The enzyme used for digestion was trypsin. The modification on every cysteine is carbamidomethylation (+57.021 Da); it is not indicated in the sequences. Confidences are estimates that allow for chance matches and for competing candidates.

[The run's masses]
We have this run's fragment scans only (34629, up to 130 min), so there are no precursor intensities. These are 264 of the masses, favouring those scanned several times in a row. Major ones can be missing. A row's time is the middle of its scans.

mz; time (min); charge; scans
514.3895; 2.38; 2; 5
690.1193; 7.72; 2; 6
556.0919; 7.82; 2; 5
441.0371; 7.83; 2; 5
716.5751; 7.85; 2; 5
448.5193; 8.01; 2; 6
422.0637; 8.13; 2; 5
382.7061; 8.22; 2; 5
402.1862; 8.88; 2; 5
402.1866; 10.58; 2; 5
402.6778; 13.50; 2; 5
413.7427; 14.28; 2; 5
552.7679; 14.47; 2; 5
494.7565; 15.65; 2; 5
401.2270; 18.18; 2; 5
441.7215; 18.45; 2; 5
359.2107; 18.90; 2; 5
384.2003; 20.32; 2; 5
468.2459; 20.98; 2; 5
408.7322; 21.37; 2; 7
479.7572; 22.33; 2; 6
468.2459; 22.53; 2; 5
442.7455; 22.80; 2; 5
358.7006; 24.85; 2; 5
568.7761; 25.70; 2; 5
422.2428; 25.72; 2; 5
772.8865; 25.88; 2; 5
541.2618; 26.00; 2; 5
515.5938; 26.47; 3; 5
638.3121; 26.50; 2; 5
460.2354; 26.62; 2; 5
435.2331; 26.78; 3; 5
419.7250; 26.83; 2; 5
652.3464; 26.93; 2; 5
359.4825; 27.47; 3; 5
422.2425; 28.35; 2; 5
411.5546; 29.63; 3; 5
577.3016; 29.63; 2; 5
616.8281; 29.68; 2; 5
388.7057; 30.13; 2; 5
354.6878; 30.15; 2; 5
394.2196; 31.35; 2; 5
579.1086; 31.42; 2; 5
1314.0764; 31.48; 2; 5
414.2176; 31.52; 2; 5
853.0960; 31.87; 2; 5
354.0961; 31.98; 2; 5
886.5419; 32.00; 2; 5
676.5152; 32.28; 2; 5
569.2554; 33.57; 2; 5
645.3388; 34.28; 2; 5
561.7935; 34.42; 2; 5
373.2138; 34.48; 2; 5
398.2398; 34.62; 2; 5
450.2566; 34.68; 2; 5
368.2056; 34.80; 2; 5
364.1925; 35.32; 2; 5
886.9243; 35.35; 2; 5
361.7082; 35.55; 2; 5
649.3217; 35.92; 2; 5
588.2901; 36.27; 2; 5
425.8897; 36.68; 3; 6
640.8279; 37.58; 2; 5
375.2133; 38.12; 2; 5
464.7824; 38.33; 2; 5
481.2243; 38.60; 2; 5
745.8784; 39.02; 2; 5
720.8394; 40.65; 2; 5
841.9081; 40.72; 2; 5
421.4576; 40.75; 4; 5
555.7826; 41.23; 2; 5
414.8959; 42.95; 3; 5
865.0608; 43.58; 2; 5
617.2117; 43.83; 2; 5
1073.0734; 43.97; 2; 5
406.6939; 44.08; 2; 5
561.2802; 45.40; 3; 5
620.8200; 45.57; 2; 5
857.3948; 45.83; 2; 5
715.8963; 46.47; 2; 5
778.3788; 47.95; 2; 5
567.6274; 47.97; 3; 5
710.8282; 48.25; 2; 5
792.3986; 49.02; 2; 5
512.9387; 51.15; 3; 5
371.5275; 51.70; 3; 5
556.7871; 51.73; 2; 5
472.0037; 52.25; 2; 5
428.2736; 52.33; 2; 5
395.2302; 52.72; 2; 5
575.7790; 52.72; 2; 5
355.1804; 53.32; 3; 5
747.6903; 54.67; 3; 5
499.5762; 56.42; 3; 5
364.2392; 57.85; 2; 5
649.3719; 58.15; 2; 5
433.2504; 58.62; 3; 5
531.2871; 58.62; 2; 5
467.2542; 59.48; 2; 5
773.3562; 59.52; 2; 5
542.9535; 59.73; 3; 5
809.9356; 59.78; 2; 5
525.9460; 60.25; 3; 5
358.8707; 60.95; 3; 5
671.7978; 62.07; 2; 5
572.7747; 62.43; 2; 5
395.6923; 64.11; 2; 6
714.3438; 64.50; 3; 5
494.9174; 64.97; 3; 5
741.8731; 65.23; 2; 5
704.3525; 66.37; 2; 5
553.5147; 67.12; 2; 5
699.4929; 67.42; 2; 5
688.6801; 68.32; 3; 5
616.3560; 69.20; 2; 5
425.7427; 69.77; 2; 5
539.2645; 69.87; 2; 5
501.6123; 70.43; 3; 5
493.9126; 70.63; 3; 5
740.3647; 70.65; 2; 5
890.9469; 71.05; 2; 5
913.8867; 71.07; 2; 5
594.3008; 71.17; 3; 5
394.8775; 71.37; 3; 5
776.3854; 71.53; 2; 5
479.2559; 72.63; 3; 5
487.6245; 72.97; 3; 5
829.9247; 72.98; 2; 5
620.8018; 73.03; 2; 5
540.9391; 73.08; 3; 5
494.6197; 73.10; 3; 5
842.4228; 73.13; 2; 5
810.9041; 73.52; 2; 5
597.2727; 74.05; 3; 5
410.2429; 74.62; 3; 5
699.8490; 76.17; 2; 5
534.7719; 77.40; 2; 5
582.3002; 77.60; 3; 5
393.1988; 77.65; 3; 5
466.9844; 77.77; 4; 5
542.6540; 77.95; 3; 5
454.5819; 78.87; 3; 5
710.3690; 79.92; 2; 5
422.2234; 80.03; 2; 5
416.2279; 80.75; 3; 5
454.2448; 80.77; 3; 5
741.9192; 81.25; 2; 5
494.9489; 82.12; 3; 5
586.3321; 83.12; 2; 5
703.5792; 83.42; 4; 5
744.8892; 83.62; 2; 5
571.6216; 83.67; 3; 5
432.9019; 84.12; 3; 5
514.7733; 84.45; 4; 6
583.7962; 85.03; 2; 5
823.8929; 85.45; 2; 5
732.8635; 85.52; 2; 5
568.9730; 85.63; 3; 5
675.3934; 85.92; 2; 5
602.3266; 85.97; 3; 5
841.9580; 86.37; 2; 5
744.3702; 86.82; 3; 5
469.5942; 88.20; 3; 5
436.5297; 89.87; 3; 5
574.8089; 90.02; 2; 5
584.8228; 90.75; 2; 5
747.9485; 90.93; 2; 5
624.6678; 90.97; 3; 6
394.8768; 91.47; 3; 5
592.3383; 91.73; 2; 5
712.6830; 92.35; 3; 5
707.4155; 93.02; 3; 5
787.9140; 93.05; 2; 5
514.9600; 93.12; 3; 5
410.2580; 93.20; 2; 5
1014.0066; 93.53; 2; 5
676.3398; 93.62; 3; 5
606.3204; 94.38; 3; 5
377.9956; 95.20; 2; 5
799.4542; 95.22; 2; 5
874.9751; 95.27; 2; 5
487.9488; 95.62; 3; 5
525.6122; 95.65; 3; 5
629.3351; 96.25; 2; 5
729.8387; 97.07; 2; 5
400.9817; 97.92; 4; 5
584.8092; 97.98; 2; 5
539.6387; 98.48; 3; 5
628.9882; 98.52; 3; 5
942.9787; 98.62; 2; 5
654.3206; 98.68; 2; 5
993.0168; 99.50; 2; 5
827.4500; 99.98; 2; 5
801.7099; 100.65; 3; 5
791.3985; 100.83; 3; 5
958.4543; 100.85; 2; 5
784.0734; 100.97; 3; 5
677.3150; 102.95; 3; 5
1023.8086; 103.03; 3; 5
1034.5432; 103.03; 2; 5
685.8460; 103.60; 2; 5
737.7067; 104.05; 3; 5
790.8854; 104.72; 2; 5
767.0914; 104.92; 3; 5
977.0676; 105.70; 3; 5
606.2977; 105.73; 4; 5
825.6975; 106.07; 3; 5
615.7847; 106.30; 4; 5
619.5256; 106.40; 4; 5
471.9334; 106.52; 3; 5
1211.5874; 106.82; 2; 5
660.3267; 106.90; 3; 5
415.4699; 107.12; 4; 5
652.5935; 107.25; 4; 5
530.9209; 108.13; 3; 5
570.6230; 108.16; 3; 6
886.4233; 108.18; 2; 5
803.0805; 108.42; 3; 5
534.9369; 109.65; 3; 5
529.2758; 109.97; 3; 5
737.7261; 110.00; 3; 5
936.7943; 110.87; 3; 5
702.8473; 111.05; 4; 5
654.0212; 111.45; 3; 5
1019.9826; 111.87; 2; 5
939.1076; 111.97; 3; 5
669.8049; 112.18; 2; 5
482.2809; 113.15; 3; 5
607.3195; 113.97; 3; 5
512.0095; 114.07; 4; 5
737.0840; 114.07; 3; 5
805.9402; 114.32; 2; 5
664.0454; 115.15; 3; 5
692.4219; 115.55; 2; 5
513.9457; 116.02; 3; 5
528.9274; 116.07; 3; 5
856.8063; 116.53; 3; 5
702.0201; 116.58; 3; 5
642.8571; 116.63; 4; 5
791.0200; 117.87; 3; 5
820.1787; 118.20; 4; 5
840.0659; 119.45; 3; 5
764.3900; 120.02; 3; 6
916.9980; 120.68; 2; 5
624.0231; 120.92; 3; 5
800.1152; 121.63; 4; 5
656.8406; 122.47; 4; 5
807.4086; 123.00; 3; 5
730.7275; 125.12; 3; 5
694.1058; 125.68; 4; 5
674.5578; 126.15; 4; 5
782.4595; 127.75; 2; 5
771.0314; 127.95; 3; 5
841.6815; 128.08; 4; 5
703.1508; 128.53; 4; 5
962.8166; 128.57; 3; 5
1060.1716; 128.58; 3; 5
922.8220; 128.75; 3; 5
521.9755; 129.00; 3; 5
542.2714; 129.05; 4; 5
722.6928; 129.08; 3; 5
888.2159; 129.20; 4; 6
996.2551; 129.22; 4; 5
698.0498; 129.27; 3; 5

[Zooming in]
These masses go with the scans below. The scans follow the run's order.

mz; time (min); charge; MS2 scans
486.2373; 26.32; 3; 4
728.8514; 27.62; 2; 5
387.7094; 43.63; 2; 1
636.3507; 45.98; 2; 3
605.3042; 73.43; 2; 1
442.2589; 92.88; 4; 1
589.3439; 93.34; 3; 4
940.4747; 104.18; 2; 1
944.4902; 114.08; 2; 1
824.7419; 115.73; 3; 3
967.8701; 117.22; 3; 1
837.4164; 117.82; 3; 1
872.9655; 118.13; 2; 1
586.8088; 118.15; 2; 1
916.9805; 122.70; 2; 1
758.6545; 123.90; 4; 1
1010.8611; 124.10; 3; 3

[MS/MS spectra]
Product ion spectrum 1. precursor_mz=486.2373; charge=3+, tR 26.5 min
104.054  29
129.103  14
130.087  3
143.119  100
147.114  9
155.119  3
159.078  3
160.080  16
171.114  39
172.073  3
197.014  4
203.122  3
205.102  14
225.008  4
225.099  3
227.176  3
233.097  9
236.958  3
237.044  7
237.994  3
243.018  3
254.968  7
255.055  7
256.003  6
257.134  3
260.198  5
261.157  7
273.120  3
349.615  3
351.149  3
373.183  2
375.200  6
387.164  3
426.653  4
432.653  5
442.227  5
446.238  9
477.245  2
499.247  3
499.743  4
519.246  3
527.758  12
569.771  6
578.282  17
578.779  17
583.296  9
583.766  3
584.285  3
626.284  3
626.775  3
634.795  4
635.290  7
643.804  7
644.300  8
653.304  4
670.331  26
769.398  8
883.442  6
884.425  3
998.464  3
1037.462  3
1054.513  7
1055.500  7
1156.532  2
Ion assignments: 147.114 (y1), 261.157 (y2), 375.200 (y3), 446.238 (y4), 583.296 (y5), 670.331 (y6), 769.398 (y7), 883.442 (y8), 442.227 (y8++), 499.247 (y9++), 1054.513 (y10), 527.758 (y10++), 578.282 (y11++), 643.804 (y12++), 171.114 (b2), 129.103 (y1-H2O), 130.087 (y1-NH3), 653.304 (y6-NH3), 519.246 (y10-NH3++), 569.771 (y11-NH3++), 634.795 (y12-H2O++), 635.290 (y12-NH3++), 143.119 (a2), 159.078 (int TG), 172.073 (int GN), 205.102 (int MT-CO), 225.099 (int SH), 233.097 (int MT), 273.120 (int TGN), 387.164 (int TGNN), 104.054 (imm(M)), 578.779 (y11++ isotope), 644.300 (y12++ isotope)
Sequences that fit:
  AVMTGNNVSHANNK (0.99)

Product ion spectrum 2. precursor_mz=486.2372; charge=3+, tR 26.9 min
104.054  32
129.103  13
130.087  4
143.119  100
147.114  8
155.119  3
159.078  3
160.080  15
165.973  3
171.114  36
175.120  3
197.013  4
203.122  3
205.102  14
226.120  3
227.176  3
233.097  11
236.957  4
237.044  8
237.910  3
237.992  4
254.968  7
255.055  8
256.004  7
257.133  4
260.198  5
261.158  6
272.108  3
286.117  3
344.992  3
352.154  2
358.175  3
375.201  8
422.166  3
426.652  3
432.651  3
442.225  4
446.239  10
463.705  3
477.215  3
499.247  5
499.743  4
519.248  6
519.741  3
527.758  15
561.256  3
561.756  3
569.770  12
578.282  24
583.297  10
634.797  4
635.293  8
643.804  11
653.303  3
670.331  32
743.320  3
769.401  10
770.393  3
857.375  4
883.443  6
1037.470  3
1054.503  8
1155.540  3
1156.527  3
The same precursor as scan 1 and at about the same time. Recurring here: scan 1's y7, y8, y8++, y9++, y10, y10++, y11++ and y12++.
Ion assignments: 147.114 (y1), 261.158 (y2), 375.201 (y3), 446.239 (y4), 583.297 (y5), 670.331 (y6), 769.401 (y7), 883.443 (y8), 442.225 (y8++), 499.247 (y9++), 1054.503 (y10), 527.758 (y10++), 578.282 (y11++), 643.804 (y12++), 171.114 (b2), 129.103 (y1-H2O), 130.087 (y1-NH3), 358.175 (y3-NH3), 653.303 (y6-NH3), 519.248 (y10-NH3++), 569.770 (y11-NH3++), 634.797 (y12-H2O++), 635.293 (y12-NH3++), 143.119 (a2), 159.078 (int TG), 205.102 (int MT-CO), 233.097 (int MT), 286.117 (int GNN), 104.054 (imm(M))
Sequences that fit:
  AVMTGNNVSHANNK (0.99)

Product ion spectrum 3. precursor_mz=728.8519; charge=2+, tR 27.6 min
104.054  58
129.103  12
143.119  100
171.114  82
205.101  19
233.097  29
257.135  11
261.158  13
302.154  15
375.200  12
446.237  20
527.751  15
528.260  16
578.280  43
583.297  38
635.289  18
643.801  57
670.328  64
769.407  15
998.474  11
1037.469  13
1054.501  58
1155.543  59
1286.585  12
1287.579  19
Same neutral mass as scan 2, in a different charge state. Shared peaks include that scan's y3, y4, y5, y6, y10, y10++, y11++ and y12++.
Ion assignments: 261.158 (y2), 375.200 (y3), 446.237 (y4), 583.297 (y5), 670.328 (y6), 1054.501 (y10), 527.751 (y10++), 1155.543 (y11), 578.280 (y11++), 1286.585 (y12), 643.801 (y12++), 171.114 (b2), 302.154 (b3), 129.103 (y1-H2O), 1037.469 (y10-NH3), 635.289 (y12-NH3++), 143.119 (a2), 205.101 (int MT-CO), 233.097 (int MT), 104.054 (imm(M))
Sequences that fit:
  AVMTGNNVSHANNK (0.99)

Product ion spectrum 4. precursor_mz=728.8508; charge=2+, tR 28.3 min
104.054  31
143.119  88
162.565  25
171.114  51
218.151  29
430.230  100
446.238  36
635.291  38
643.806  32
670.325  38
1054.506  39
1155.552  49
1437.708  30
Same precursor as scan 3. Recurring here: scan 3's b2, y4, y6, y10, y11 and y12++.
Ion assignments: 446.238 (y4), 670.325 (y6), 1054.506 (y10), 1155.552 (y11), 643.806 (y12++), 171.114 (b2), 635.291 (y12-NH3++), 143.119 (a2), 104.054 (imm(M))
Sequences that fit:
  AVMTGNNVSHANNK (0.90)

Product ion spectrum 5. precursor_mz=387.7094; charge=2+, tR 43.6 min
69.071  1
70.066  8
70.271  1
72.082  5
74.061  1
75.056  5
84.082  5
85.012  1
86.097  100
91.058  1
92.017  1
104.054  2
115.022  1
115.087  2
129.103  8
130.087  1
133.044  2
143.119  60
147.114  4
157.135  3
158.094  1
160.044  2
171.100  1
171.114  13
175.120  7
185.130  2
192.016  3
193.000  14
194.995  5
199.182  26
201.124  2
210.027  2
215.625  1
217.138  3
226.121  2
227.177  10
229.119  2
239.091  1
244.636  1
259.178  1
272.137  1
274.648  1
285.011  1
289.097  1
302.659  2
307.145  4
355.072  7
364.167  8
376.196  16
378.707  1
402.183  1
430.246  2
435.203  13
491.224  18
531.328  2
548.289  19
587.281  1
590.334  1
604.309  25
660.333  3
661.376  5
Ion assignments: 175.120 (y1), 376.196 (y3), 491.224 (y4), 604.309 (y5), 302.659 (y5++), 171.114 (b2), 158.094 (y1-NH3), 272.137 (y2-NH3), 587.281 (y5-NH3), 143.119 (a2), 378.707 (parent-H2O++), 201.124 (int LD-CO), 229.119 (int LD), 86.097 (imm(L/I))
Sequences that fit:
  GILDSNR (0.90)
Likely also present: LLIAGCK (2+), giving 147.114 (y1), 227.177 (b2), 307.145 (y2), 364.167 (y3), 435.203 (y4), 548.289 (y5), 661.376 (y6)

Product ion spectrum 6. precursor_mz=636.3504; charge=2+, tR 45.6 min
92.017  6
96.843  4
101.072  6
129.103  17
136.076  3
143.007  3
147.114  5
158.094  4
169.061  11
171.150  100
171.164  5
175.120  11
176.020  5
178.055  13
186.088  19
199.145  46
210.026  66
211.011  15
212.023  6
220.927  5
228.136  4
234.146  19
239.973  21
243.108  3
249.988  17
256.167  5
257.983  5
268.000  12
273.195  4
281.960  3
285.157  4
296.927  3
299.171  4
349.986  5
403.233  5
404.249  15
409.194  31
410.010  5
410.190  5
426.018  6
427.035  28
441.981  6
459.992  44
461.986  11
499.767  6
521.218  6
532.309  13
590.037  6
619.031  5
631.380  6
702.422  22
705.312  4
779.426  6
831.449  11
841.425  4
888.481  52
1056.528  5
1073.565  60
Ion assignments: 147.114 (y1), 234.146 (y2), 404.249 (y4), 532.309 (y5), 631.380 (y6), 702.422 (y7), 831.449 (y8), 888.481 (y9), 1073.565 (y11), 199.145 (b2), 256.167 (b3), 129.103 (y1-H2O), 499.767 (y10-H2O++), 1056.528 (y11-NH3), 171.150 (a2), 158.094 (int GQ-CO), 186.088 (int GQ), 228.136 (int VQ), 243.108 (int GQG), 285.157 (int VGQ), 299.171 (int AVQ), 101.072 (imm(Q))
Sequences that fit:
  VVGQGEAVQAVSK (0.99)

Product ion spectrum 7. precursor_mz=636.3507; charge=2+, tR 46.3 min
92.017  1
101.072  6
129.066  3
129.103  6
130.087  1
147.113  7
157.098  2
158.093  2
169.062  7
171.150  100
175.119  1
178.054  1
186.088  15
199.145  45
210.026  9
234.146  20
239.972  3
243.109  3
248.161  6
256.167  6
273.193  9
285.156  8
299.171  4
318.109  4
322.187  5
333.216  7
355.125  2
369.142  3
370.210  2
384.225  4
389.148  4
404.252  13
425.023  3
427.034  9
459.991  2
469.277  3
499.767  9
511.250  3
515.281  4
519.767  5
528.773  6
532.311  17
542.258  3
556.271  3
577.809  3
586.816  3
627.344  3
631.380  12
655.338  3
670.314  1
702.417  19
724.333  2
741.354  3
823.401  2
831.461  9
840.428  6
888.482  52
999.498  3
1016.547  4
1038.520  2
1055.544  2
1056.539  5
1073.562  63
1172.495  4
The same precursor as scan 6. The peaks in common include scan 6's y2, y4, y5, y6, y7, y8, y9 and y11.
Ion assignments: 147.113 (y1), 234.146 (y2), 333.216 (y3), 404.252 (y4), 532.311 (y5), 631.380 (y6), 702.417 (y7), 831.461 (y8), 888.482 (y9), 1016.547 (y10), 1073.562 (y11), 586.816 (y12++), 199.145 (b2), 256.167 (b3), 384.225 (b4), 129.103 (y1-H2O), 130.087 (y1-NH3), 515.281 (y5-NH3), 499.767 (y10-H2O++), 1055.544 (y11-H2O), 1056.539 (y11-NH3), 528.773 (y11-NH3++), 577.809 (y12-H2O++), 171.150 (a2), 627.344 (parent-H2O++), 157.098 (int VG), 158.093 (int GQ-CO), 186.088 (int GQ), 243.109 (int GQG), 285.156 (int VGQ), 299.171 (int AVQ), 370.210 (int AVQA), 101.072 (imm(Q))
Sequences that fit:
  VVGQGEAVQAVSK (0.99)

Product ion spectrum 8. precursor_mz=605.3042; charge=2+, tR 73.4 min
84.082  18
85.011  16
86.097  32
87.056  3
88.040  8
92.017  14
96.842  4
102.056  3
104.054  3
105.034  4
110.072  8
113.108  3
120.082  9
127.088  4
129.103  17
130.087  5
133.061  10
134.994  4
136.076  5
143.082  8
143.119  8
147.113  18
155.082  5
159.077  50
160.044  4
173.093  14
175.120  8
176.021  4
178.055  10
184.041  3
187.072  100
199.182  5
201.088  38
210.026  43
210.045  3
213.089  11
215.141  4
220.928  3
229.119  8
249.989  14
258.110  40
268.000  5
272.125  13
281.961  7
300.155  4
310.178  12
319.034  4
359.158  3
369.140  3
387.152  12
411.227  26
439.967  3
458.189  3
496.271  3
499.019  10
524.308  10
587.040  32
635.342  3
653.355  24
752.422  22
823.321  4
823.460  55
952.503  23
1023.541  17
Ion assignments: 147.113 (y1), 310.178 (y2), 411.227 (y3), 524.308 (y4), 653.355 (y5), 752.422 (y6), 823.460 (y7), 952.503 (y8), 1023.541 (y9), 187.072 (b2), 258.110 (b3), 387.152 (b4), 458.189 (b5), 129.103 (y1-H2O), 130.087 (y1-NH3), 635.342 (y5-H2O), 369.140 (b4-H2O), 88.040 (a1), 159.077 (a2), 359.158 (a4), 143.082 (int AA), 173.093 (int AE-CO), 201.088 (int AE), 215.141 (int IT), 229.119 (int VE), 272.125 (int AAE), 300.155 (int EAV), 84.082 (imm(K-NH3)), 86.097 (imm(L/I)), 102.056 (imm(E)), 136.076 (imm(Y))
Sequences that fit:
  DAAEAVEITYK (0.99)

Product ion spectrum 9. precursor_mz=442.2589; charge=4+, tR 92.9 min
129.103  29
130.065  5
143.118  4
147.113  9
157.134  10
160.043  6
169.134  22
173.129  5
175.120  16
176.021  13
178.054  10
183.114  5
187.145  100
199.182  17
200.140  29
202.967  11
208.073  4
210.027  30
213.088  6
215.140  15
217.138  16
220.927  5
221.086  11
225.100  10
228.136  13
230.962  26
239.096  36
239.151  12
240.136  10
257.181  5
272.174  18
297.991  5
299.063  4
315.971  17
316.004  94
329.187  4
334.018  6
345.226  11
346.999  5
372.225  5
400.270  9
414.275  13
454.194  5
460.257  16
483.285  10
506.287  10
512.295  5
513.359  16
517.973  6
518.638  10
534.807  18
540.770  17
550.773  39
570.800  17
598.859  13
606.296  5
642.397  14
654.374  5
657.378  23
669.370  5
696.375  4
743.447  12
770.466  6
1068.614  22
Ion assignments: 175.120 (y1), 272.174 (y2), 400.270 (y3), 513.359 (y4), 257.181 (y4++), 642.397 (y5), 743.447 (y6), 372.225 (y6++), 1068.614 (y9), 534.807 (y9++), 598.859 (y10++), 517.973 (y13+++), 215.140 (b2), 329.187 (b3), 512.295 (b9++), 654.374 (y11-NH3++), 187.145 (a2)
Sequences that fit:
  TINLQKPDITELKPR (0.99)

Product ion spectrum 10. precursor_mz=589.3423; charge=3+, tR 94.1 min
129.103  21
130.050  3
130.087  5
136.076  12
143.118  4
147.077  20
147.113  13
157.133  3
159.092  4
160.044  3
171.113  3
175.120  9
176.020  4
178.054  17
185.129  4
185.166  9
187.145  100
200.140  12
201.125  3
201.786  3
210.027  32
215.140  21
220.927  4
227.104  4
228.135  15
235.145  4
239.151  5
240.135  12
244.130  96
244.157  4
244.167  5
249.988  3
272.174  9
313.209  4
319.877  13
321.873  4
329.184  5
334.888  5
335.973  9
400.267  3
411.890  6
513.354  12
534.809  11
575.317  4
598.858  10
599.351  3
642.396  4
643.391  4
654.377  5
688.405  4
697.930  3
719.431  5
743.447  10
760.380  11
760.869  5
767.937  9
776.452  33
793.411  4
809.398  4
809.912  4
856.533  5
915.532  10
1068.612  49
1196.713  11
The same neutral mass as scan 9, at another charge. Recurring here: scan 9's y2, y3, y4, y5, y6, y9, y9++ and y10++.
Ion assignments: 175.120 (y1), 272.174 (y2), 400.267 (y3), 513.354 (y4), 642.396 (y5), 743.447 (y6), 856.533 (y7), 1068.612 (y9), 534.809 (y9++), 1196.713 (y10), 598.858 (y10++), 719.431 (y12++), 776.452 (y13++), 215.140 (b2), 329.184 (b3), 654.377 (y11-NH3++), 767.937 (y13-NH3++), 187.145 (a2), 200.140 (int IN-CO), 228.135 (int IN)
Sequences that fit:
  TINLQKPDITELKPR (0.99)

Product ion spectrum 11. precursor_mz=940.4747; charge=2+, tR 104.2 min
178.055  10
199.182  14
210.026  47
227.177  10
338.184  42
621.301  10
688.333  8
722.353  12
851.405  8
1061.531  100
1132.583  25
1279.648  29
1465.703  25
Ion assignments: 338.184 (y2), 621.301 (y5), 722.353 (y6), 851.405 (y7), 1061.531 (y9), 1132.583 (y10), 1279.648 (y11), 1465.703 (y13), 227.177 (b2), 199.182 (a2)
Sequences that fit:
  LISTGEFAPLETAPDYR (0.99)

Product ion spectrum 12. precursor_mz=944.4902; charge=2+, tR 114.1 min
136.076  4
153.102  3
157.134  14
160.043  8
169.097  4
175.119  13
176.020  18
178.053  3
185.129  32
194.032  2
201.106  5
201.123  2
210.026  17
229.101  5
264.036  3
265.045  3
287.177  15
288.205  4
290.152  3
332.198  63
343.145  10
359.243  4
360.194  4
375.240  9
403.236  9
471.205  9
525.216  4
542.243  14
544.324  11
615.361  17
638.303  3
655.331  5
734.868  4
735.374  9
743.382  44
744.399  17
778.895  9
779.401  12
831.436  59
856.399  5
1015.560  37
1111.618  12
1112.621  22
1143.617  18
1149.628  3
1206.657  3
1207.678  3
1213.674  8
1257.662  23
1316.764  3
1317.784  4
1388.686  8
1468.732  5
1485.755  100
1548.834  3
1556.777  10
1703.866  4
Ion assignments: 175.119 (y1), 288.205 (y2), 359.243 (y3), 544.324 (y5), 615.361 (y6), 744.399 (y7), 831.436 (y8), 1015.560 (y10), 1143.617 (y11), 1257.662 (y12), 1388.686 (y13), 1485.755 (y14), 743.382 (y14++), 1556.777 (y15), 778.895 (y15++), 1703.866 (y16), 185.129 (b2), 332.198 (b3), 403.236 (b4), 1468.732 (y14-NH3), 734.868 (y14-NH3++), 856.399 (b8-NH3), 157.134 (a2), 375.240 (a4), 169.097 (int AP), 201.106 (int PM-CO), 201.123 (int IS), 229.101 (int PM), 343.145 (int PMN), 471.205 (int PMNQ), 542.243 (int PMNQA), 779.401 (y15++ isotope)
Sequences that fit:
  ALFAPMNQAISEAGQAIR (0.99)

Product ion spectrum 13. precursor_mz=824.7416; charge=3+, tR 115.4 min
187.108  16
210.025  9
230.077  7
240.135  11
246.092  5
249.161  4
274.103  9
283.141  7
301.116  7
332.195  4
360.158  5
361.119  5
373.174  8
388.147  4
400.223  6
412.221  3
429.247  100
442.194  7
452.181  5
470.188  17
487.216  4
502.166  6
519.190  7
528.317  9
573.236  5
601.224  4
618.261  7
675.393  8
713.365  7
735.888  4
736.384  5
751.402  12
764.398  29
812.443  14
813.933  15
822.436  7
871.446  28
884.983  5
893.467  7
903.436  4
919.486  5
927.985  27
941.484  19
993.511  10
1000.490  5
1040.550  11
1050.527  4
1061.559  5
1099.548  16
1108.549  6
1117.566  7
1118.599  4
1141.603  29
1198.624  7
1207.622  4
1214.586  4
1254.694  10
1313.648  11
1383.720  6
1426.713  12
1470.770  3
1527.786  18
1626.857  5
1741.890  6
Ion assignments: 332.195 (y3), 429.247 (y4), 528.317 (y5), 675.393 (y6), 812.443 (y7), 941.484 (y8), 1040.550 (y9), 1141.603 (y10), 1254.694 (y11), 1383.720 (y12), 1470.770 (y13), 735.888 (y13++), 1527.786 (y14), 764.398 (y14++), 1626.857 (y15), 813.933 (y15++), 1741.890 (y16), 871.446 (y16++), 927.985 (y17++), 993.511 (y18++), 1050.527 (y19++), 187.108 (b2), 373.174 (b4), 487.216 (b5), 618.261 (b6), 1099.548 (b21++), 412.221 (y4-NH3), 919.486 (y17-NH3++), 240.135 (b3-H2O), 470.188 (b5-NH3), 601.224 (b6-NH3), 230.077 (int DN), 246.092 (int NM), 274.103 (int SAD), 283.141 (int PGQ), 301.116 (int ADN), 360.158 (int MLD), 361.119 (int DNM), 388.147 (int SADN), 736.384 (y13++ isotope)
Sequences that fit:
  VSADNMLDVGSEITVEHFVPGQK (0.99)

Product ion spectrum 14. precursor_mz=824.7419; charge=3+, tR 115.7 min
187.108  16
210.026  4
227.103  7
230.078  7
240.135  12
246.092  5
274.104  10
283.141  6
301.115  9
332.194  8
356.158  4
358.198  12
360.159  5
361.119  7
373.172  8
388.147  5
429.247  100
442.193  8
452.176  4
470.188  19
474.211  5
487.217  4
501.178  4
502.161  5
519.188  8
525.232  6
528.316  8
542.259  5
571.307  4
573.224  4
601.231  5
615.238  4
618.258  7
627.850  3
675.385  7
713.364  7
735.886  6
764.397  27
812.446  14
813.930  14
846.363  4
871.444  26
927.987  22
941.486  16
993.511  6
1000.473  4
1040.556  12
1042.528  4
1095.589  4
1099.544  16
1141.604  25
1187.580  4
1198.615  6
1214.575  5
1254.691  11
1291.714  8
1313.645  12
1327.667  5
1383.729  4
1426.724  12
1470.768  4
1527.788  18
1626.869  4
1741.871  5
The same precursor as scan 13 and at about the same time. Shared peaks include scan 13's y14, y14++, y15, y15++, y16, y16++, y17++ and y18++.
Ion assignments: 332.194 (y3), 429.247 (y4), 528.316 (y5), 675.385 (y6), 812.446 (y7), 941.486 (y8), 1040.556 (y9), 1141.604 (y10), 571.307 (y10++), 1254.691 (y11), 627.850 (y11++), 1383.729 (y12), 1470.768 (y13), 735.886 (y13++), 1527.788 (y14), 764.397 (y14++), 1626.869 (y15), 813.930 (y15++), 1741.871 (y16), 871.444 (y16++), 927.987 (y17++), 993.511 (y18++), 187.108 (b2), 373.172 (b4), 487.217 (b5), 618.258 (b6), 846.363 (b8), 240.135 (b3-H2O), 470.188 (b5-NH3), 601.231 (b6-NH3), 230.078 (int DN), 246.092 (int NM), 274.104 (int SAD), 283.141 (int PGQ), 301.115 (int ADN), 360.159 (int MLD), 361.119 (int DNM), 388.147 (int SADN)
Sequences that fit:
  VSADNMLDVGSEITVEHFVPGQK (0.99)

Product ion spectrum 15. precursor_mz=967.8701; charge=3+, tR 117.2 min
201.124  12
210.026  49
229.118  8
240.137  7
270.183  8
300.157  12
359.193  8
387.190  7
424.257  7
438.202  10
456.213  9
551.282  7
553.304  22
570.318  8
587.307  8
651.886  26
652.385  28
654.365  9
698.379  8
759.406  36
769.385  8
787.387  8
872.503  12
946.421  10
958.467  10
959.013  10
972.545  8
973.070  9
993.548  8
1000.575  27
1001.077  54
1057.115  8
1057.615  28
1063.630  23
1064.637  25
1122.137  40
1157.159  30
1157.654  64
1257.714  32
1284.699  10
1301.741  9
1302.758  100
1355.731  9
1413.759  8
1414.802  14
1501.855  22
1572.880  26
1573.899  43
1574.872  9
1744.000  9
Ion assignments: 1063.630 (y9), 1302.758 (y12), 651.886 (y12++), 1501.855 (y14), 1572.880 (y15), 1000.575 (y20++), 1057.115 (y21++), 1157.159 (y23++), 300.157 (b3), 387.190 (b4), 587.307 (b6), 787.387 (b8), 456.213 (b5-H2O), 359.193 (a4), 240.137 (int PAA), 270.183 (int VAV), 652.385 (y12++ isotope), 1001.077 (y20++ isotope), 1057.615 (y21++ isotope), 1064.637 (y9 isotope), 1157.654 (y23++ isotope)
Sequences that fit:
  ADLSSLAELGTVAVAAQPAAPVHVQKLDK with an M+2 precursor (0.90)

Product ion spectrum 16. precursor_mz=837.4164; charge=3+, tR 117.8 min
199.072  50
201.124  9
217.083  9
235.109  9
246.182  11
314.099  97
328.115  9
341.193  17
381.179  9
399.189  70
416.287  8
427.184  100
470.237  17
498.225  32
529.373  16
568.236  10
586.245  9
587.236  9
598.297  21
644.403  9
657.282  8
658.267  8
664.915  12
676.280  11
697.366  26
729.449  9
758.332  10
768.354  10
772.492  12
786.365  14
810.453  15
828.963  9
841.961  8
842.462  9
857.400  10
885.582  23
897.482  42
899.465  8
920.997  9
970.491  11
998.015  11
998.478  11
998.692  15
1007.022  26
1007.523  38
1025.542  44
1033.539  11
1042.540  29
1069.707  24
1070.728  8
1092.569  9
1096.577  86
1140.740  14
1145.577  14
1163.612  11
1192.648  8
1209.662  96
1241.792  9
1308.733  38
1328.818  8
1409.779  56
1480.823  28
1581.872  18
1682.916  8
Ion assignments: nothing assigned
Sequences that fit: no confident match
Part of the spectrum fits: DTESTAAILKDIGLVK (2+), giving 217.083 (b2), 246.182 (y2), 416.287 (y4), 529.373 (y5), 676.280 (b7), 772.492 (y7), 885.582 (y8), 1140.740 (y11), 1328.818 (y13)

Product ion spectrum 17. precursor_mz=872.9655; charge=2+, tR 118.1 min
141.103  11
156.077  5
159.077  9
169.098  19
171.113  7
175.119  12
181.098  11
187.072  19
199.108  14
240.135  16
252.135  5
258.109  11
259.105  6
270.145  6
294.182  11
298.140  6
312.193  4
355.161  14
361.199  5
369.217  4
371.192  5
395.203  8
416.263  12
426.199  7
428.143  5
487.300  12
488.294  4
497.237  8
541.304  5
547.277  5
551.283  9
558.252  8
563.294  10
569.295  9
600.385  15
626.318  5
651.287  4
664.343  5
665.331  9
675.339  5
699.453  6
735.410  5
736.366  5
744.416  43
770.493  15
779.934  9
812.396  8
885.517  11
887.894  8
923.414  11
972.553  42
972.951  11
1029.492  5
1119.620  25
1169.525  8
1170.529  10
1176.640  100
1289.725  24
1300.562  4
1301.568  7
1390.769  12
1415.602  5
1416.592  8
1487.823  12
Ion assignments: 175.119 (y1), 416.263 (y4), 487.300 (y5), 600.385 (y6), 699.453 (y7), 770.493 (y8), 885.517 (y9), 972.553 (y10), 1119.620 (y11), 1176.640 (y12), 1289.725 (y13), 1390.769 (y14), 1487.823 (y15), 744.416 (y15++), 779.934 (y16++), 187.072 (b2), 258.109 (b3), 355.161 (b4), 569.295 (b6), 626.318 (b7), 735.410 (y15-H2O++), 551.283 (b6-H2O), 159.077 (a2), 141.103 (int AP-CO), 169.098 (int AP), 171.113 (int LG), 181.098 (int PT-H2O), 199.108 (int PT), 252.135 (int APT-H2O), 270.145 (int APT), 294.182 (int PTL-H2O), 298.140 (int EAP), 312.193 (int PTL), 369.217 (int PTLG)
Sequences that fit:
  GEAPTLGFSDAVLAGLAR (0.99)

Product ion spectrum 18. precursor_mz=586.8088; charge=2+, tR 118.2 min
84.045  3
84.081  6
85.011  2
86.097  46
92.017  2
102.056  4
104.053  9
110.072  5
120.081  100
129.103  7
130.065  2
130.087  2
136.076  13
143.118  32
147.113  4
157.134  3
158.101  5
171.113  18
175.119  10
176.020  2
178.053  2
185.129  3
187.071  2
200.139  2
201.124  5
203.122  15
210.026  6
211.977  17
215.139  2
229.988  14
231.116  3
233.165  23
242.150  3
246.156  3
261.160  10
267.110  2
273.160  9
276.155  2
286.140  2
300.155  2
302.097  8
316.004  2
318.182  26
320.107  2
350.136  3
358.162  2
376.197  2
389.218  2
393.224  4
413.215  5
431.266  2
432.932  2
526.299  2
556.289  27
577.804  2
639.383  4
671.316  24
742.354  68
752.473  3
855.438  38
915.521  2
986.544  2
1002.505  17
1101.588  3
Ion assignments: 175.119 (y1), 246.156 (y2), 393.224 (y3), 556.289 (y4), 671.316 (y5), 742.354 (y6), 855.438 (y7), 1002.505 (y8), 171.113 (b2), 318.182 (b3), 431.266 (b4), 376.197 (y3-NH3), 143.118 (a2), 577.804 (parent-H2O++), 157.134 (int LA-CO), 185.129 (int LA), 187.071 (int AD), 233.165 (int LF-CO), 261.160 (int LF), 300.155 (int LAD), 350.136 (int ADY), 86.097 (imm(L/I)), 120.081 (imm(F)), 136.076 (imm(Y))
Sequences that fit:
  GLFLADYFAR (0.99)
Likely also present: MVADLEDAYILLHEK (3+), giving 147.113 (y1), 231.116 (b2), 276.155 (y2), 413.215 (y3), 526.299 (y4), 639.383 (y5), 752.473 (y6)

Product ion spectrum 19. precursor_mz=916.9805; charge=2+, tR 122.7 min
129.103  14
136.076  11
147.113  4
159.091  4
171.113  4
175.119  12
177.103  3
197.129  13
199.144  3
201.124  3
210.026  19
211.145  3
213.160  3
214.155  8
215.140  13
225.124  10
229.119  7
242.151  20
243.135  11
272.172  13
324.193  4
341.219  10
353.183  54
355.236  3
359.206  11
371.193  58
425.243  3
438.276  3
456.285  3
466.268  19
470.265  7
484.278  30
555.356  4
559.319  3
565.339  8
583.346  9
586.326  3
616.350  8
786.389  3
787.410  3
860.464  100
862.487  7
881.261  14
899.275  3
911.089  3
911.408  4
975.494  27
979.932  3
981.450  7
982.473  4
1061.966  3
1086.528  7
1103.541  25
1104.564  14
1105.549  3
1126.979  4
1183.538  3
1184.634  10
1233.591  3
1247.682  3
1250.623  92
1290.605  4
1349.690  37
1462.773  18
Ion assignments: 175.119 (y1), 272.172 (y2), 359.206 (y3), 559.319 (y5), 860.464 (y8), 975.494 (y9), 1103.541 (y10), 1250.623 (y11), 1349.690 (y12), 1462.773 (y13), 243.135 (b2), 371.193 (b3), 484.278 (b4), 583.346 (b5), 1086.528 (y10-NH3), 1233.591 (y11-NH3), 787.410 (y14-NH3++), 225.124 (b2-H2O), 353.183 (b3-H2O), 466.268 (b4-H2O), 565.339 (b5-H2O), 215.140 (a2), 456.285 (a4), 201.124 (int SL), 213.160 (int LV), 214.155 (int LQ-CO), 242.151 (int LQ), 341.219 (int QLV), 355.236 (int LQL)
Sequences that fit:
  ELQLVFQDPFGSLSPR (0.95)

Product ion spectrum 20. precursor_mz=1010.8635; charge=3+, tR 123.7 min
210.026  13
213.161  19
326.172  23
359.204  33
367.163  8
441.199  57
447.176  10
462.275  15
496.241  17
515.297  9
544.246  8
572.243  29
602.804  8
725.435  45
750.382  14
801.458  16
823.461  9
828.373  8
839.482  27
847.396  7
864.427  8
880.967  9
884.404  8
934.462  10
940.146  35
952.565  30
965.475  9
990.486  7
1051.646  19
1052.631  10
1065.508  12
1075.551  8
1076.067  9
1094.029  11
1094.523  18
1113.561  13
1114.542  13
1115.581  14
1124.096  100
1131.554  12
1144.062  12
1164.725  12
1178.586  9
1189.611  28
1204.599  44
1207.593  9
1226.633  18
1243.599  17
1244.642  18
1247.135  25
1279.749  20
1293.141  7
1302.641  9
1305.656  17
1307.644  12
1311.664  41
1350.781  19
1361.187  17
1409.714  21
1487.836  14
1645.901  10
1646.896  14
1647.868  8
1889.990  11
Ion assignments: 359.204 (y3), 515.297 (y5), 725.435 (y7), 839.482 (y8), 952.565 (y9), 1051.646 (y10), 1164.725 (y11), 1279.749 (y12), 1350.781 (y13), 1487.836 (y14), 1645.901 (y16), 823.461 (y16++), 880.967 (y17++), 1889.990 (y18), 1075.551 (y20++), 1124.096 (y21++), 1189.611 (y22++), 1247.135 (y23++), 1311.664 (y24++), 1361.187 (y25++), 1409.714 (y26++), 940.146 (y26+++), 213.161 (b2), 990.486 (b18++), 1115.581 (y21-NH3++), 1302.641 (y24-H2O++), 326.172 (int PVE), 441.199 (int PVED), 572.243 (int PVEDM), 1646.896 (y16 isotope)
Sequences that fit:
  IVPVEDMPFLEDGTHADIVLNPLGVPSR (0.99)

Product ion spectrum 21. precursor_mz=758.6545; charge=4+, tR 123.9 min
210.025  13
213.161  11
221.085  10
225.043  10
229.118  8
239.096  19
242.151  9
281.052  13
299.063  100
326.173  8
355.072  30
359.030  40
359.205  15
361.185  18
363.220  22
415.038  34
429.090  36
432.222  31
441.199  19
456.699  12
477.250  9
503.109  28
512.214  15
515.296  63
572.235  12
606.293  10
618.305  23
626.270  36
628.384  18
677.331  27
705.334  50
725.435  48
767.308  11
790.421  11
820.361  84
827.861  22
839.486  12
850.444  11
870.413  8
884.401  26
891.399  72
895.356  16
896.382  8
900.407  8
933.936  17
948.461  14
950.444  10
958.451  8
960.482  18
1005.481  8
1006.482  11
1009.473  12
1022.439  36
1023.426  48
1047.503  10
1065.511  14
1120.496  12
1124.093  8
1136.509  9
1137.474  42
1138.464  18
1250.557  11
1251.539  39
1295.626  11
Ion assignments: 359.205 (y3), 515.296 (y5), 628.384 (y6), 725.435 (y7), 363.220 (y7++), 839.486 (y8), 1124.093 (y21++), 213.161 (b2), 933.936 (b17++)
Sequences that fit:
  IVPVEDMPFLEDGTHADIVLNPLGVPSR with an M+1 precursor (0.90)

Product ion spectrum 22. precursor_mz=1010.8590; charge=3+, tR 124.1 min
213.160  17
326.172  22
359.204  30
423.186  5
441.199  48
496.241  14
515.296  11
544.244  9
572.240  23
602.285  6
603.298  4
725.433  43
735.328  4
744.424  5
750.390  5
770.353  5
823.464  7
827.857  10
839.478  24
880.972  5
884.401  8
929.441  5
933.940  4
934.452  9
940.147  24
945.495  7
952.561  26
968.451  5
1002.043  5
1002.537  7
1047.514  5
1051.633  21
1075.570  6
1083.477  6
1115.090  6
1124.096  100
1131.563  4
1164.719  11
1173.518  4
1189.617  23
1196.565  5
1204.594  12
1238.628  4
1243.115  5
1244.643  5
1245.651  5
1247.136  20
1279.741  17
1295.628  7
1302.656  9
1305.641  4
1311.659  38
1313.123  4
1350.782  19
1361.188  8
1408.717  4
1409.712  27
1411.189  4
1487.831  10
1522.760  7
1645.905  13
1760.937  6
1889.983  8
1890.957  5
Same precursor as scan 20 and at about the same time. Recurring here: scan 20's y20++, y21++, y22++, y23++, y24++, y25++, y26++ and y26+++.
Ion assignments: 359.204 (y3), 515.296 (y5), 725.433 (y7), 839.478 (y8), 952.561 (y9), 1051.633 (y10), 1164.719 (y11), 1279.741 (y12), 1350.782 (y13), 1487.831 (y14), 744.424 (y14++), 1645.905 (y16), 823.464 (y16++), 1760.937 (y17), 880.972 (y17++), 1889.983 (y18), 945.495 (y18++), 1002.043 (y19++), 1075.570 (y20++), 1124.096 (y21++), 1189.617 (y22++), 1247.136 (y23++), 1311.659 (y24++), 1361.188 (y25++), 1409.712 (y26++), 940.147 (y26+++), 213.160 (b2), 933.940 (b17++), 1115.090 (y21-H2O++), 1238.628 (y23-NH3++), 1302.656 (y24-H2O++), 326.172 (int PVE), 441.199 (int PVED), 572.240 (int PVEDM), 602.285 (int PFLED), 1002.537 (y19++ isotope)
Sequences that fit:
  IVPVEDMPFLEDGTHADIVLNPLGVPSR (0.99)

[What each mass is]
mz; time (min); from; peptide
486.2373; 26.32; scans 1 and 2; AVMTGNNVSHANNK
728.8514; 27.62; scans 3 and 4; AVMTGNNVSHANNK
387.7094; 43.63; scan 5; GILDSNR
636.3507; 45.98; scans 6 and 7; VVGQGEAVQAVSK
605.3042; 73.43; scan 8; DAAEAVEITYK
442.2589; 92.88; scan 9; TINLQKPDITELKPR
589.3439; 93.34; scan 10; TINLQKPDITELKPR
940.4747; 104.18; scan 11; LISTGEFAPLETAPDYR
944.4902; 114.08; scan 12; ALFAPMNQAISEAGQAIR
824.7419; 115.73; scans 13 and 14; VSADNMLDVGSEITVEHFVPGQK
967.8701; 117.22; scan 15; ADLSSLAELGTVAVAAQPAAPVHVQKLDK with an M+2 precursor
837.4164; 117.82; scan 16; unknown
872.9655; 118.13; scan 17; GEAPTLGFSDAVLAGLAR
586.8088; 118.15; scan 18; GLFLADYFAR
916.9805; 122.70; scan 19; ELQLVFQDPFGSLSPR
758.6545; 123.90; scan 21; IVPVEDMPFLEDGTHADIVLNPLGVPSR with an M+1 precursor
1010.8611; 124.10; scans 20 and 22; IVPVEDMPFLEDGTHADIVLNPLGVPSR